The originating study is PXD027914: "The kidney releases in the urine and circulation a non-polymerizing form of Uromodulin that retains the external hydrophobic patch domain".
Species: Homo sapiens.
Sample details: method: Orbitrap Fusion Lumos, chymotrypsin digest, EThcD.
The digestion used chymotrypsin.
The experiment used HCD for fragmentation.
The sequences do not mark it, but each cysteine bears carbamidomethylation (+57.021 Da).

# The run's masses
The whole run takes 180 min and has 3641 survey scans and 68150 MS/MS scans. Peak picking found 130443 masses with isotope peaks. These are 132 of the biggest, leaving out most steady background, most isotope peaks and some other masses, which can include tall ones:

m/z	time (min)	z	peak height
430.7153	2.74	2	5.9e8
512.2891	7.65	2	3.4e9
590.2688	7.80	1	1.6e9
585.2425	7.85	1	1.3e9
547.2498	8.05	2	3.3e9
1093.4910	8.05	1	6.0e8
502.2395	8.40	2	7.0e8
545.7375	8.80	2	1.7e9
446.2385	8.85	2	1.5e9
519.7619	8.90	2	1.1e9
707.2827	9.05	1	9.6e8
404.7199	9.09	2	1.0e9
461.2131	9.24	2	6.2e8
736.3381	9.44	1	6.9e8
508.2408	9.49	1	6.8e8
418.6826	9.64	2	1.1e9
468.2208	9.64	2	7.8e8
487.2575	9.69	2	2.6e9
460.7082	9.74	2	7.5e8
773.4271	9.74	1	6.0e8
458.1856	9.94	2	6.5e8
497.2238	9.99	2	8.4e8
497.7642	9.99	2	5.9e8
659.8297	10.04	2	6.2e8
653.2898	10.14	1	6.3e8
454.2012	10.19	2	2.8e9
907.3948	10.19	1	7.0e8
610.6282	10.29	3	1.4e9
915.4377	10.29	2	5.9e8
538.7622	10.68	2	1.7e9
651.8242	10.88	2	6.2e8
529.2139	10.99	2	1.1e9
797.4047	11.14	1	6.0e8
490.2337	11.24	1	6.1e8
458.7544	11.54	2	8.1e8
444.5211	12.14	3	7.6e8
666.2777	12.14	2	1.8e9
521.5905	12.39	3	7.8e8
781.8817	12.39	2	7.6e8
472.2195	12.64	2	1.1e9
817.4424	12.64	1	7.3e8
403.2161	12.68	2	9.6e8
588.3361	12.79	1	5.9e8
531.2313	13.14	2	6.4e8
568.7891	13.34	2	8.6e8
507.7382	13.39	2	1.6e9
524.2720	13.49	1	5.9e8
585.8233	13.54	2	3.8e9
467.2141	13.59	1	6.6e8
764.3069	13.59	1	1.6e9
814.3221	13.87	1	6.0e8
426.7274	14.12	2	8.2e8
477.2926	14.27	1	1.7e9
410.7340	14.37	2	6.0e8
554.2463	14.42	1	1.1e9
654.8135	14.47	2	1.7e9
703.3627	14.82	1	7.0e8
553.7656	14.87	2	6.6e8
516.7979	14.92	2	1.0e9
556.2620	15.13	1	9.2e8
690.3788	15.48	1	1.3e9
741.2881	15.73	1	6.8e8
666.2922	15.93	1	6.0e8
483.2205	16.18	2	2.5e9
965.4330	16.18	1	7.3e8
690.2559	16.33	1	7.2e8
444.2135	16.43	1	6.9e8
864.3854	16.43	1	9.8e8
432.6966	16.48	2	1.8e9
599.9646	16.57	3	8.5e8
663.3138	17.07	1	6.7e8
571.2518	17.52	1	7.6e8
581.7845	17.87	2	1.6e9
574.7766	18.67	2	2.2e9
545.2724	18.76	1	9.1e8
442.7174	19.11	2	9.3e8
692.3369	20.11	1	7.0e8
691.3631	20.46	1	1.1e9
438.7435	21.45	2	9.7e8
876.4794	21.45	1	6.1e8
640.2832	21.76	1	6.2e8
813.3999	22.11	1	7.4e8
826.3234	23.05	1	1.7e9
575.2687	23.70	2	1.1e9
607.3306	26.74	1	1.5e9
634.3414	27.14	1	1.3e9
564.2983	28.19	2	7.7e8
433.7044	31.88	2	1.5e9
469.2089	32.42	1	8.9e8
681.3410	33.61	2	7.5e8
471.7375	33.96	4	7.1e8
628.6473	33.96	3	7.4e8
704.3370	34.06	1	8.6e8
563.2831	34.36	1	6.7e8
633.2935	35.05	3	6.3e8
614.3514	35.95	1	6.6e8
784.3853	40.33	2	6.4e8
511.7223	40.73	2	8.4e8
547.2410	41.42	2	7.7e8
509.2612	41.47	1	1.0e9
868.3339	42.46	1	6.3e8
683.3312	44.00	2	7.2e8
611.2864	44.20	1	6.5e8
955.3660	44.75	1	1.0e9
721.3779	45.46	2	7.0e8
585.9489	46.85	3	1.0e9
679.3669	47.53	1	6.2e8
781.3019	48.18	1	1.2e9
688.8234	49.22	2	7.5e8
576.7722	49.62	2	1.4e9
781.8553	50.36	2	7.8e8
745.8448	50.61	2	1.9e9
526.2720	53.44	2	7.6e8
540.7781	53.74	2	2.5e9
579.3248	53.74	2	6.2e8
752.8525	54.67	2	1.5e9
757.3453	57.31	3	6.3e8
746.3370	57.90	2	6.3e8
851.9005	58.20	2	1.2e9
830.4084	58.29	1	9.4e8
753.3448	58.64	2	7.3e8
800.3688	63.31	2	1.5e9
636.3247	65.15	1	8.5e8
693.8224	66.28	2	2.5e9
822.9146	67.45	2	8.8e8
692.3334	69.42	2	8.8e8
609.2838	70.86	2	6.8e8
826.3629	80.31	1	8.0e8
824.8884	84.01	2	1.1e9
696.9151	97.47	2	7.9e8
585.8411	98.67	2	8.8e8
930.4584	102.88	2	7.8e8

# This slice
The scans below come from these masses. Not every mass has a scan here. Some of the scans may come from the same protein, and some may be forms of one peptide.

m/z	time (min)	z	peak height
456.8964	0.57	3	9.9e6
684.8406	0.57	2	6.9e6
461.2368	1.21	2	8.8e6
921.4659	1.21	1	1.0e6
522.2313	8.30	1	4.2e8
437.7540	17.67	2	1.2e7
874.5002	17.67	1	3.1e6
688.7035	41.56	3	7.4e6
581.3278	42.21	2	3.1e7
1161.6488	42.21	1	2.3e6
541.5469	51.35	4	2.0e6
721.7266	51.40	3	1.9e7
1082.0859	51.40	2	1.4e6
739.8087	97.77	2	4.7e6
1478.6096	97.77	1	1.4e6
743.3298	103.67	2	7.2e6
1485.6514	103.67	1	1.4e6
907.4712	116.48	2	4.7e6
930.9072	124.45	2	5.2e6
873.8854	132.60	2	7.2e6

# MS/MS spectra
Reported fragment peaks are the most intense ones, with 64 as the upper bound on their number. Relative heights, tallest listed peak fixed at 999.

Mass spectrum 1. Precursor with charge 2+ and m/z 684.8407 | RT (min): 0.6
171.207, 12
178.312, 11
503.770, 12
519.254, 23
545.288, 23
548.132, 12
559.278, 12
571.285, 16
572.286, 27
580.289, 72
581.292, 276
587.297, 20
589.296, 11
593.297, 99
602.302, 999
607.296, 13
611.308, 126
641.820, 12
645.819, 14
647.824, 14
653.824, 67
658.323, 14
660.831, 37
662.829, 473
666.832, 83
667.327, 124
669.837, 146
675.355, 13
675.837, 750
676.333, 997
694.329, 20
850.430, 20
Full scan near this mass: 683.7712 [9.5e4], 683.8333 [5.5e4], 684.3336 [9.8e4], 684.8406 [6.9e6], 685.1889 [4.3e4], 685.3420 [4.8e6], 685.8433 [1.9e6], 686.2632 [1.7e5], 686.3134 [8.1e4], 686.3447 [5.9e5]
Top hit: SSSTRRSGGGGGRF
Probability: 90%
Peak annotations: 503.770 [y10++] | 519.254 [b5+] | 545.288 [y11-H2O++] | 589.296 [y12-NH3++] | 593.297 [b13-H2O++] | 602.302 [b13++] | 607.296 [y7+] | 658.323 [b6-NH3+] | 675.355 [b6+] | 675.837 [parent-H2O++] | 676.333 [parent-NH3++] | 694.329 [y8+] | 850.430 [y9+]

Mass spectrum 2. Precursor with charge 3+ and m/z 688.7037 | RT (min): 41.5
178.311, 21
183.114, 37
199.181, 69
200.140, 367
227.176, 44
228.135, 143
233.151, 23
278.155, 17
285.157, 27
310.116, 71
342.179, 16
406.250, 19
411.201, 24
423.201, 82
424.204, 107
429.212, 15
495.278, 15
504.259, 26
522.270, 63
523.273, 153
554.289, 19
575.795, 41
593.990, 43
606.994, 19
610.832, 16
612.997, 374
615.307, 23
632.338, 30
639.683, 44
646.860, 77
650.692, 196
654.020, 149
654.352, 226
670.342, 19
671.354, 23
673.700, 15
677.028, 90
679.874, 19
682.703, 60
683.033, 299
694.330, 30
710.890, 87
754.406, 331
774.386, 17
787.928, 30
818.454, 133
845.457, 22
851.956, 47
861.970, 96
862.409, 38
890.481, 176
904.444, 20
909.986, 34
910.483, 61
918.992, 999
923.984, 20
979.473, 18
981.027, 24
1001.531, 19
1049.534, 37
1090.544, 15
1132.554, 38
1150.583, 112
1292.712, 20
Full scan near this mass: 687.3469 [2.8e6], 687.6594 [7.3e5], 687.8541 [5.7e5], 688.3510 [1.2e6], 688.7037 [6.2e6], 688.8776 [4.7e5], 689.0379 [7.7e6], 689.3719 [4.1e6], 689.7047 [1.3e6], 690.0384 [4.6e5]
Top hit: NLGGSKSISISVARGGGRGSGF
Probability: 99%
Peak annotations: 200.140 [a2+] | 228.135 [b2+] | 285.157 [b3+] | 342.179 [b4+] | 411.201 [b5-H2O+] | 429.212 [b5+] | 554.289 [y12++] | 593.990 [y19+++] | 610.832 [y13++] | 612.997 [y20+++] | 650.692 [y21+++] | 654.352 [y14++] | 682.703 [parent-H2O+++] | 683.033 [parent-NH3+++] | 694.330 [y8+] | 710.890 [y15++] | 754.406 [y16++] | 818.454 [y17++] | 861.970 [y18++] | 890.481 [y19++] | 904.444 [y10-NH3+] | 909.986 [y20-H2O++] | 910.483 [y20-NH3++] | 918.992 [y20++] | 1090.544 [y12-NH3+]

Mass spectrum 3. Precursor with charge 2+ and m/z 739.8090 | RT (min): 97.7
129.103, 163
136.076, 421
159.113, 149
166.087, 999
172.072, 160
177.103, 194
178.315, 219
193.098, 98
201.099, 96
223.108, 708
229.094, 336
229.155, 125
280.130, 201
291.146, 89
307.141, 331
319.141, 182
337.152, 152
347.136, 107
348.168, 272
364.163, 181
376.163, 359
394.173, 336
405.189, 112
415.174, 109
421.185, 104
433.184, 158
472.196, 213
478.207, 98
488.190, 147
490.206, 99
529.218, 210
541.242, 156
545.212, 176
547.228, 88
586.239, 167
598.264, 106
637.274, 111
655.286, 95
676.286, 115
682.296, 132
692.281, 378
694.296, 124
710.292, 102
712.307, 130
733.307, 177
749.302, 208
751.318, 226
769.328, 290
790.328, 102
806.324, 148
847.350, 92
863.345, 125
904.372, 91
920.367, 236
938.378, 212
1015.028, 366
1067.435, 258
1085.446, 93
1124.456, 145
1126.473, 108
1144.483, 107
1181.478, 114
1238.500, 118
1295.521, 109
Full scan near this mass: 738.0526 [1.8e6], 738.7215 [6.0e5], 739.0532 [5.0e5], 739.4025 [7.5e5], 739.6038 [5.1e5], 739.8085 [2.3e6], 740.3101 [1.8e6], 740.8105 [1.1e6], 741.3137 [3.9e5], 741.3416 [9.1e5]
Top hit: GGGYGGGGFGGGGFGGGGF
Probability: 99%
Peak annotations: 136.076 [imm(Y)] | 166.087 [y1+] | 172.072 [b3+] | 223.108 [y2+] | 229.094 [int. GGGG] | 280.130 [y3+] | 319.141 [y4-H2O+] | 337.152 [y4+] | 394.173 [y5+] | 488.190 [b7-H2O+] | 541.242 [y6+] | 545.212 [b8-H2O+] | 598.264 [y7+] | 655.286 [y8+] | 682.296 [a9+] | 692.281 [b9-H2O+] | 710.292 [b9+] | 712.307 [y9+] | 749.302 [b10-H2O+] | 769.328 [y10+] | 806.324 [b11-H2O+] | 863.345 [b12-H2O+] | 920.367 [b13-H2O+] | 938.378 [b13+] | 1067.435 [b14-H2O+] | 1085.446 [b14+] | 1124.456 [b15-H2O+] | 1144.483 [y15+] | 1181.478 [b16-H2O+] | 1238.500 [b17-H2O+] | 1295.521 [b18-H2O+]

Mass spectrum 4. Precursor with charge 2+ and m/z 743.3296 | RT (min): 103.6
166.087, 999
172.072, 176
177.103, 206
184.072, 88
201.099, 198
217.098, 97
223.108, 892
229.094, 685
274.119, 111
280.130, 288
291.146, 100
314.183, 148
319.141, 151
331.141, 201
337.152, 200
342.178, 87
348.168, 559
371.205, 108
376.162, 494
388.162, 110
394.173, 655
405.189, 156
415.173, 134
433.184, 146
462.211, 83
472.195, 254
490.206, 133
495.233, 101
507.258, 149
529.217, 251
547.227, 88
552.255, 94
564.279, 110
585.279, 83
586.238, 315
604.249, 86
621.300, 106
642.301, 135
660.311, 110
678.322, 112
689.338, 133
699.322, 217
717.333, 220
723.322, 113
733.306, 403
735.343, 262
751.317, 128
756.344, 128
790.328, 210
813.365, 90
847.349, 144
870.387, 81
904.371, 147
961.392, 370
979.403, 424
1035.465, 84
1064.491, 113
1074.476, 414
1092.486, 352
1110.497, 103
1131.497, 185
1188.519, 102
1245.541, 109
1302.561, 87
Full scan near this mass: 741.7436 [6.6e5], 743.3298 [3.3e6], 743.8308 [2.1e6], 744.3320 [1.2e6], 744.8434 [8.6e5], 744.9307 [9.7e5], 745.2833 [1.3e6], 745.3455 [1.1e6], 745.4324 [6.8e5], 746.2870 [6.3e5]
Top hit: GGGGFGGGGFGGGGIGGGGF
Probability: 99%
Peak annotations: 166.087 [y1+] | 172.072 [b3+] | 201.099 [a4+] | 223.108 [y2+] | 229.094 [b4+] | 280.130 [y3+] | 319.141 [y4-H2O+] | 337.152 [y4+] | 348.168 [a5+] | 376.162 [b5+] | 394.173 [y5+] | 405.189 [a6+] | 415.173 [b6-H2O+] | 433.184 [b6+] | 462.211 [a7+] | 472.195 [b7-H2O+] | 490.206 [b7+] | 507.258 [y6+] | 529.217 [b8-H2O+] | 547.227 [b8+] | 564.279 [y7+] | 586.238 [b9-H2O+] | 604.249 [b9+] | 621.300 [y8+] | 678.322 [y9+] | 723.322 [a10+] | 733.306 [b10-H2O+] | 735.343 [y10+] | 751.317 [b10+] | 790.328 [b11-H2O+] | 847.349 [b12-H2O+] | 904.371 [b13-H2O+] | 961.392 [b14-H2O+] | 979.403 [b14+] | 1064.491 [a15+] | 1074.476 [b15-H2O+] | 1092.486 [b15+] | 1110.497 [y15+] | 1131.497 [b16-H2O+] | 1188.519 [b17-H2O+] | 1245.541 [b18-H2O+] | 1302.561 [b19-H2O+]

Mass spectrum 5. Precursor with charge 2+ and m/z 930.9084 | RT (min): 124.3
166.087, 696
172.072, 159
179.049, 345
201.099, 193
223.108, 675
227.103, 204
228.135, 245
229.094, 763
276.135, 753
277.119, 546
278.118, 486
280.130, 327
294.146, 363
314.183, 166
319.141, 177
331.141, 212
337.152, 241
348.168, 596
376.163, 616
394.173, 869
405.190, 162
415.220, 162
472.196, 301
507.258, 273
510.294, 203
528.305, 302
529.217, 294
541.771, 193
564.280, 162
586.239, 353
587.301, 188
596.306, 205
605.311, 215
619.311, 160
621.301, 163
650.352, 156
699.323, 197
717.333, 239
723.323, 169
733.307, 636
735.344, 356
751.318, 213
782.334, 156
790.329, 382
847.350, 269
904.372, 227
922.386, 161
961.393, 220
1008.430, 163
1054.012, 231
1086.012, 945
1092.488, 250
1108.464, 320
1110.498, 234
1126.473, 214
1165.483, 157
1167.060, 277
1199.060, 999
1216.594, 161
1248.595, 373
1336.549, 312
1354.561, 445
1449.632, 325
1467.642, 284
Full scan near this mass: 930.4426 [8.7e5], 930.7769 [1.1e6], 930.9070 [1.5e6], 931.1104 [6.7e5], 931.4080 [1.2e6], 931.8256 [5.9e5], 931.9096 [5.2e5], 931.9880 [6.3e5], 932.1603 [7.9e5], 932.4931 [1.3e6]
Against scan 4, this peptide measures about 375.16 Da heavier. Recurring here: scan 4's y3+, y4+, y5+, y6+, y7+, y8+, y10+ and y15+. Shifted by that mass: that scan's b8+ to 922.386 (b13+ here), b14+ to 1354.561 (b19+ here), b15+ to 1467.642 (b20+ here).
Top hit: GGGGFGGGGFGGGGFGGGGIGGGGF
Probability: 99%
Peak annotations: 166.087 [y1+] | 172.072 [b3+] | 201.099 [a4+] | 223.108 [y2+] | 228.135 [int. GGI] | 229.094 [b4+] | 280.130 [y3+] | 319.141 [y4-H2O+] | 337.152 [y4+] | 348.168 [a5+] | 376.163 [b5+] | 394.173 [y5+] | 472.196 [b7-H2O+] | 507.258 [y6+] | 529.217 [b8-H2O+] | 564.280 [y7+] | 586.239 [b9-H2O+] | 621.301 [y8+] | 723.323 [a10+] | 733.307 [b10-H2O+] | 735.344 [y10+] | 751.318 [b10+] | 790.329 [b11-H2O+] | 847.350 [b12-H2O+] | 904.372 [b13-H2O+] | 922.386 [b13+] | 961.393 [b14-H2O+] | 1108.464 [b15-H2O+] | 1110.498 [y15+] | 1126.473 [b15+] | 1165.483 [b16-H2O+] | 1336.549 [b19-H2O+] | 1354.561 [b19+] | 1449.632 [b20-H2O+] | 1467.642 [b20+]

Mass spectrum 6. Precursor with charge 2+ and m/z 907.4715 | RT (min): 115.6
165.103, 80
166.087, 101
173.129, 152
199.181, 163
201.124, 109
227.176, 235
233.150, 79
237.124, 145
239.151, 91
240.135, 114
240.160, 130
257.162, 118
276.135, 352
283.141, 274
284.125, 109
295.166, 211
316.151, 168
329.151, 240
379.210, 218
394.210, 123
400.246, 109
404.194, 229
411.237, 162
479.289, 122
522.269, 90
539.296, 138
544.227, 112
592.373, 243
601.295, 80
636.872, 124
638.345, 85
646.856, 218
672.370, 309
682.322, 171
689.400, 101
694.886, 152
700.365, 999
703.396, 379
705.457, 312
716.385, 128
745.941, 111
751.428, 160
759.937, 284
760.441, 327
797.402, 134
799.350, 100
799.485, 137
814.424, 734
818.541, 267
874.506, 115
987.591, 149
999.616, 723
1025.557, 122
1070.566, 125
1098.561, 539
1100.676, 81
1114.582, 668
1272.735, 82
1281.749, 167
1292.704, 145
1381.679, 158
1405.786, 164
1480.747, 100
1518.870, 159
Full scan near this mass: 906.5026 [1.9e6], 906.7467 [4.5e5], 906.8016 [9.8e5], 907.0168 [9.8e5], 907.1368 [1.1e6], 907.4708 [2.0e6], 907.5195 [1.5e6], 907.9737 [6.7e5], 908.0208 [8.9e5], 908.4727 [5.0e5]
Top hit: no peptide assigned

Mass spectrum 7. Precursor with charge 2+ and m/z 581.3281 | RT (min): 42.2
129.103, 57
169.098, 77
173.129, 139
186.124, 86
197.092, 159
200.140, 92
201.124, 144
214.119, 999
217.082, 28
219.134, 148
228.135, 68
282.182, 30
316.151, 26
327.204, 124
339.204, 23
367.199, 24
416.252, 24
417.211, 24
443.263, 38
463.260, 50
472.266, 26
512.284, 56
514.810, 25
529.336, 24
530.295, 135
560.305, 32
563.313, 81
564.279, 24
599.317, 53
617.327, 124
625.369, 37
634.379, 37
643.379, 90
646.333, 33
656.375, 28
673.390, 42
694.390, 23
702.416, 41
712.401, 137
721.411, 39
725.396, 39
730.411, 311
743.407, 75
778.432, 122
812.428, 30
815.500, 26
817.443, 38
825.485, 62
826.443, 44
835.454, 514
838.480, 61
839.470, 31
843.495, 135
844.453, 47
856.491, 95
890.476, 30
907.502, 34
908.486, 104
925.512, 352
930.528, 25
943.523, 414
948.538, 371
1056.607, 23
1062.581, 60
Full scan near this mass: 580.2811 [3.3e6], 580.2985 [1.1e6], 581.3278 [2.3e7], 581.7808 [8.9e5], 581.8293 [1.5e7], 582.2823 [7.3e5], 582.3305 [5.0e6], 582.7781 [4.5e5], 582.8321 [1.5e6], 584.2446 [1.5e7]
Top hit: VNLGGSKSISIS
Probability: 99%
Peak annotations: 186.124 [a2+] | 197.092 [b2-NH3+] | 200.140 [int. NL-CO] | 201.124 [y2-H2O+] | 214.119 [b2+] | 219.134 [y2+] | 228.135 [int. NL] | 327.204 [b3+] | 367.199 [b4-NH3+] | 416.252 [int. SKSI] | 463.260 [b10-H2O++] | 472.266 [b10++] | 634.379 [y6+] | 656.375 [b7+] | 721.411 [y7+] | 725.396 [b8-H2O+] | 743.407 [b8+] | 778.432 [y8+] | 817.443 [y9-H2O+] | 835.454 [y9+] | 838.480 [b9-H2O+] | 839.470 [b9-NH3+] | 856.491 [b9+] | 925.512 [b10-H2O+] | 930.528 [y10-H2O+] | 943.523 [b10+] | 948.538 [y10+] | 1056.607 [b11+] | 1062.581 [y11+]

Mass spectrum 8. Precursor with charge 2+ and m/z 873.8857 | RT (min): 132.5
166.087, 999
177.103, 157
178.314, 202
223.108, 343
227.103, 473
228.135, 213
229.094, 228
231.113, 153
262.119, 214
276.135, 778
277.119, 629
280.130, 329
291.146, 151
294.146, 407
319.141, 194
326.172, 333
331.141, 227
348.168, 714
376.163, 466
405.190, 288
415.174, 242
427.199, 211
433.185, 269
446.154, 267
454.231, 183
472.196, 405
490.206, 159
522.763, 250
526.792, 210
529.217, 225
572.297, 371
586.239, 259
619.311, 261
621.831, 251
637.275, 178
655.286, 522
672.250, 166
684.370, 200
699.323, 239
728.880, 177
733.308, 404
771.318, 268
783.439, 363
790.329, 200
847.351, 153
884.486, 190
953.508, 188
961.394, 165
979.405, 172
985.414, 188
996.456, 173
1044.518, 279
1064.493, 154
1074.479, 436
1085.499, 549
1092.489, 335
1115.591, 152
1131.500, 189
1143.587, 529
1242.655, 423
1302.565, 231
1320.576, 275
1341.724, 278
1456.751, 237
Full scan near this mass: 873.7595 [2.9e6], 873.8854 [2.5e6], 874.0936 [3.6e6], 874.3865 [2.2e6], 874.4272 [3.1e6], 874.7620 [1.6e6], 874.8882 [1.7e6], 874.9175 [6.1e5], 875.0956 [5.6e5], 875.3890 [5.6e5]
Compared with scan 4, this peptide measures about 261.11 Da heavier. Shared peaks include scan 4's b5+, b6+, b7+, b14+, b15+, y1+, y2+ and y3+. Moved by the same mass: scan 4's y5+ to 655.286 (y8+ here), y10+ to 996.456 (y13+ here).
Top hit: GGGGFGGGGFGGGGIGGGGFGGF
Probability: 99%
Peak annotations: 166.087 [y1+] | 223.108 [y2+] | 228.135 [int. GGI] | 229.094 [b4+] | 262.119 [y3-H2O+] | 280.130 [y3+] | 319.141 [int. GGGF] | 348.168 [a5+] | 376.163 [b5+] | 405.190 [a6+] | 415.174 [b6-H2O+] | 427.199 [y4+] | 433.185 [b6+] | 472.196 [b7-H2O+] | 490.206 [b7+] | 529.217 [b8-H2O+] | 586.239 [b9-H2O+] | 655.286 [y8+] | 733.308 [b10-H2O+] | 790.329 [b11-H2O+] | 847.351 [b12-H2O+] | 961.394 [b14-H2O+] | 979.405 [b14+] | 996.456 [y13+] | 1064.493 [a15+] | 1074.479 [b15-H2O+] | 1092.489 [b15+] | 1131.500 [b16-H2O+] | 1302.565 [b19-H2O+] | 1320.576 [b19+]

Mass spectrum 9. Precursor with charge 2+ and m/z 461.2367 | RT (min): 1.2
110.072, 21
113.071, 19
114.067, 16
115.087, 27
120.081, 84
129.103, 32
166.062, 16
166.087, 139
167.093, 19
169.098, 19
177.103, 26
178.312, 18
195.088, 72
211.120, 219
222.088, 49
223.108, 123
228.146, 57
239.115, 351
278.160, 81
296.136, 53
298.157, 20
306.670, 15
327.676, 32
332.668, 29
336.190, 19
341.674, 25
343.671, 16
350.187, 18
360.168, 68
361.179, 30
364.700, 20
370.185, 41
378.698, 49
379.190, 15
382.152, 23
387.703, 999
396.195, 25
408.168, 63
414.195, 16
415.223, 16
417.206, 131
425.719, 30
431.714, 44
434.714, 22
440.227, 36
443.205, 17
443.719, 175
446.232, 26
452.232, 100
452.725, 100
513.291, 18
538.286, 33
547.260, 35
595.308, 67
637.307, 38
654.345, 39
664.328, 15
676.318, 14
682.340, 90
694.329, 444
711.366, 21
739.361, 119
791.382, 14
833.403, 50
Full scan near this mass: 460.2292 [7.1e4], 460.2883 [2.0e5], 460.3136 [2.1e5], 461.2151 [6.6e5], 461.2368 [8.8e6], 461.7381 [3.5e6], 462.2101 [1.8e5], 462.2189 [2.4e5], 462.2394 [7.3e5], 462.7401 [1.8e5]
Top hit: ARGGGRGSGF
Probability: 99%
Peak annotations: 120.081 [imm(F)] | 166.087 [y1+] | 211.120 [b2-NH3+] | 223.108 [y2+] | 228.146 [b2+] | 278.160 [b6++] | 298.157 [b7-NH3++] | 306.670 [b7++] | 341.674 [b8-NH3++] | 350.187 [b8++] | 370.185 [b9-NH3++] | 378.698 [b9++] | 417.206 [y9-NH3++] | 425.719 [y9++] | 452.232 [parent-H2O++] | 452.725 [parent-NH3++] | 538.286 [b6-NH3+] | 595.308 [b7-NH3+] | 637.307 [y7+] | 676.318 [y8-H2O+] | 682.340 [b8-NH3+] | 694.329 [y8+] | 739.361 [b9-NH3+] | 833.403 [y9-NH3+]

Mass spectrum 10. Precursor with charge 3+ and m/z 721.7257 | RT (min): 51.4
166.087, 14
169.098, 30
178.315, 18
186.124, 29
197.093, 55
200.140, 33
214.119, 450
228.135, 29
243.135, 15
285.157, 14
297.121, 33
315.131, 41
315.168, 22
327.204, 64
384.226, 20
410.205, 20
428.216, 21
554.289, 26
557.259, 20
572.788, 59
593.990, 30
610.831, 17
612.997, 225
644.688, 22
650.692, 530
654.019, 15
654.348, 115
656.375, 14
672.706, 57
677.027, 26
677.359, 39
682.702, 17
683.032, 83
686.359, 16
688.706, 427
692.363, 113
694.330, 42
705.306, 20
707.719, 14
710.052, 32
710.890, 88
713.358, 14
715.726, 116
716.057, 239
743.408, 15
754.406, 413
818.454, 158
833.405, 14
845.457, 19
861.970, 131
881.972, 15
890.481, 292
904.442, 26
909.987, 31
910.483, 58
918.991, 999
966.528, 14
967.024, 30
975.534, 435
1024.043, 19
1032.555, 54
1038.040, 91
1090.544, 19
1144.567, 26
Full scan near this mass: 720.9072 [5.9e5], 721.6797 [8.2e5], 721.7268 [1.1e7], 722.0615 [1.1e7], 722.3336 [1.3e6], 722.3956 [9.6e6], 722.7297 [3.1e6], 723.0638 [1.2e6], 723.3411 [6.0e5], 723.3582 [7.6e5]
Against scan 2, the neutral mass is about 99.07 Da heavier. The peaks in common include that scan's y15++, y16++, y17++, y18++, y19++, y20++, y20+++ and y21+++. Moved by the same mass: scan 2's b2+ to 327.204 (b3+ here), b3+ to 384.226 (b4+ here).
Top hit: VNLGGSKSISISVARGGGRGSGF
Probability: 99%
Peak annotations: 166.087 [y1+] | 186.124 [a2+] | 197.093 [b2-NH3+] | 200.140 [int. NL-CO] | 214.119 [b2+] | 228.135 [int. NL] | 285.157 [int. NLG] | 315.168 [int. LGGS] | 327.204 [b3+] | 384.226 [b4+] | 554.289 [y12++] | 610.831 [y13++] | 612.997 [y20+++] | 650.692 [y21+++] | 654.348 [y14++] | 656.375 [b7+] | 688.706 [y22+++] | 694.330 [y8+] | 710.890 [y15++] | 715.726 [parent-H2O+++] | 716.057 [parent-NH3+++] | 743.408 [b8+] | 754.406 [y16++] | 818.454 [y17++] | 833.405 [y9-NH3+] | 861.970 [y18++] | 881.972 [y19-NH3++] | 890.481 [y19++] | 904.442 [y10-NH3+] | 909.987 [y20-H2O++] | 910.483 [y20-NH3++] | 918.991 [y20++] | 966.528 [y21-H2O++] | 967.024 [y21-NH3++] | 975.534 [y21++] | 1024.043 [y22-NH3++] | 1032.555 [y22++] | 1090.544 [y12-NH3+]

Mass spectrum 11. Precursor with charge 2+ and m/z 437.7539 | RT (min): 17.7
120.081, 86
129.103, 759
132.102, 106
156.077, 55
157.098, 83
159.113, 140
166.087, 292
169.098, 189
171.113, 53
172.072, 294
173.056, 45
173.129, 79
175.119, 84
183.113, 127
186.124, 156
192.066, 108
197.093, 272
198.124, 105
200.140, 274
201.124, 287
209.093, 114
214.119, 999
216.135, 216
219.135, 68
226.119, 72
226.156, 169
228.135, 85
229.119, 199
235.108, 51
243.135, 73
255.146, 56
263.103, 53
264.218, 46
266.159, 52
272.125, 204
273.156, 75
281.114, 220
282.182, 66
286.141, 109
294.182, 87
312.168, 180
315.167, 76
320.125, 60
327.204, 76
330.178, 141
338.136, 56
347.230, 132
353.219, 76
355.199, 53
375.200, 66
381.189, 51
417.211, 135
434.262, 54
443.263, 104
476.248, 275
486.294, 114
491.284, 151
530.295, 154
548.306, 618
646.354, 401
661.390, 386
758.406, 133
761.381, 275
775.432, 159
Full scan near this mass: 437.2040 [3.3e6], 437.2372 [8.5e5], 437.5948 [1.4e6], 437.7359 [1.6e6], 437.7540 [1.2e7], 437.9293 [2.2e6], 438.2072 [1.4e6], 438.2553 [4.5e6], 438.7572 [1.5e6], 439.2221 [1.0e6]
Relative to scan 7, this peptide measures about 287.15 Da lighter. The peaks in common include scan 7's b2+ and b3+. Shifted by that mass: scan 7's y6+ to 347.230 (y3+ here), y7+ to 434.262 (y4+ here), y8+ to 491.284 (y5+ here), y9+ to 548.306 (y6+ here), y10+ to 661.390 (y7+ here).
Top hit: VNLGGSKSI
Probability: 99%
Peak annotations: 132.102 [y1+] | 186.124 [a2+] | 197.093 [b2-NH3+] | 201.124 [y2-H2O+] | 214.119 [b2+] | 219.135 [y2+] | 228.135 [int. LGG] | 255.146 [int. GSK-H2O] | 273.156 [int. GSK] | 315.167 [int. LGGS] | 327.204 [b3+] | 330.178 [int. GGSK] | 347.230 [y3+] | 434.262 [y4+] | 491.284 [y5+] | 530.295 [y6-H2O+] | 548.306 [y6+] | 661.390 [y7+] | 758.406 [y8-NH3+] | 775.432 [y8+]

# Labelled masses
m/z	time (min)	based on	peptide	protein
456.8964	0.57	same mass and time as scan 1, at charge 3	SSSTRRSGGGGGRF	KRT1 (or a close relative), a contaminant
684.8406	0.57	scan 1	SSSTRRSGGGGGRF	KRT1 (or a close relative), a contaminant
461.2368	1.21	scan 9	ARGGGRGSGF	KRT1 (or a close relative), a contaminant
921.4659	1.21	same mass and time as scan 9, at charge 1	ARGGGRGSGF	KRT1 (or a close relative), a contaminant
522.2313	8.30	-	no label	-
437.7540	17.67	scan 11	VNLGGSKSI	KRT1 (or a close relative), a contaminant
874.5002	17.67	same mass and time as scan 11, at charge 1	VNLGGSKSI	KRT1 (or a close relative), a contaminant
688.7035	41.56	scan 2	NLGGSKSISISVARGGGRGSGF	KRT1 (or a close relative), a contaminant
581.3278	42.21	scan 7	VNLGGSKSISIS	KRT1 (or a close relative), a contaminant
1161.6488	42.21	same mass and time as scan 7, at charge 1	VNLGGSKSISIS	KRT1 (or a close relative), a contaminant
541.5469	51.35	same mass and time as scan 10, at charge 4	VNLGGSKSISISVARGGGRGSGF	KRT1 (or a close relative), a contaminant
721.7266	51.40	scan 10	VNLGGSKSISISVARGGGRGSGF	KRT1 (or a close relative), a contaminant
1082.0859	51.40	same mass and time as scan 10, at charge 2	VNLGGSKSISISVARGGGRGSGF	KRT1 (or a close relative), a contaminant
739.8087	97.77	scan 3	GGGYGGGGFGGGGFGGGGF	KRT1 (or a close relative), a contaminant
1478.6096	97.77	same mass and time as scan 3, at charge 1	GGGYGGGGFGGGGFGGGGF	KRT1 (or a close relative), a contaminant
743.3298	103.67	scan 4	GGGGFGGGGFGGGGIGGGGF	KRT1 (or a close relative), a contaminant
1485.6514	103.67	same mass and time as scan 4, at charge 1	GGGGFGGGGFGGGGIGGGGF	KRT1 (or a close relative), a contaminant
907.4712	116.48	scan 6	no label	-
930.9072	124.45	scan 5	GGGGFGGGGFGGGGFGGGGIGGGGF	KRT1 (or a close relative), a contaminant
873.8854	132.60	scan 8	GGGGFGGGGFGGGGIGGGGFGGF	KRT1 (or a close relative), a contaminant

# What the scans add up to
- Scans 1, 2, 3, 4, 5, 7, 8, 9, 10 and 11: 10 peptides of Keratin, type II cytoskeletal 1 (KRT1, P04264), a common contaminant. These scans cover residues 33-46 and 68-122 of its 644 residues.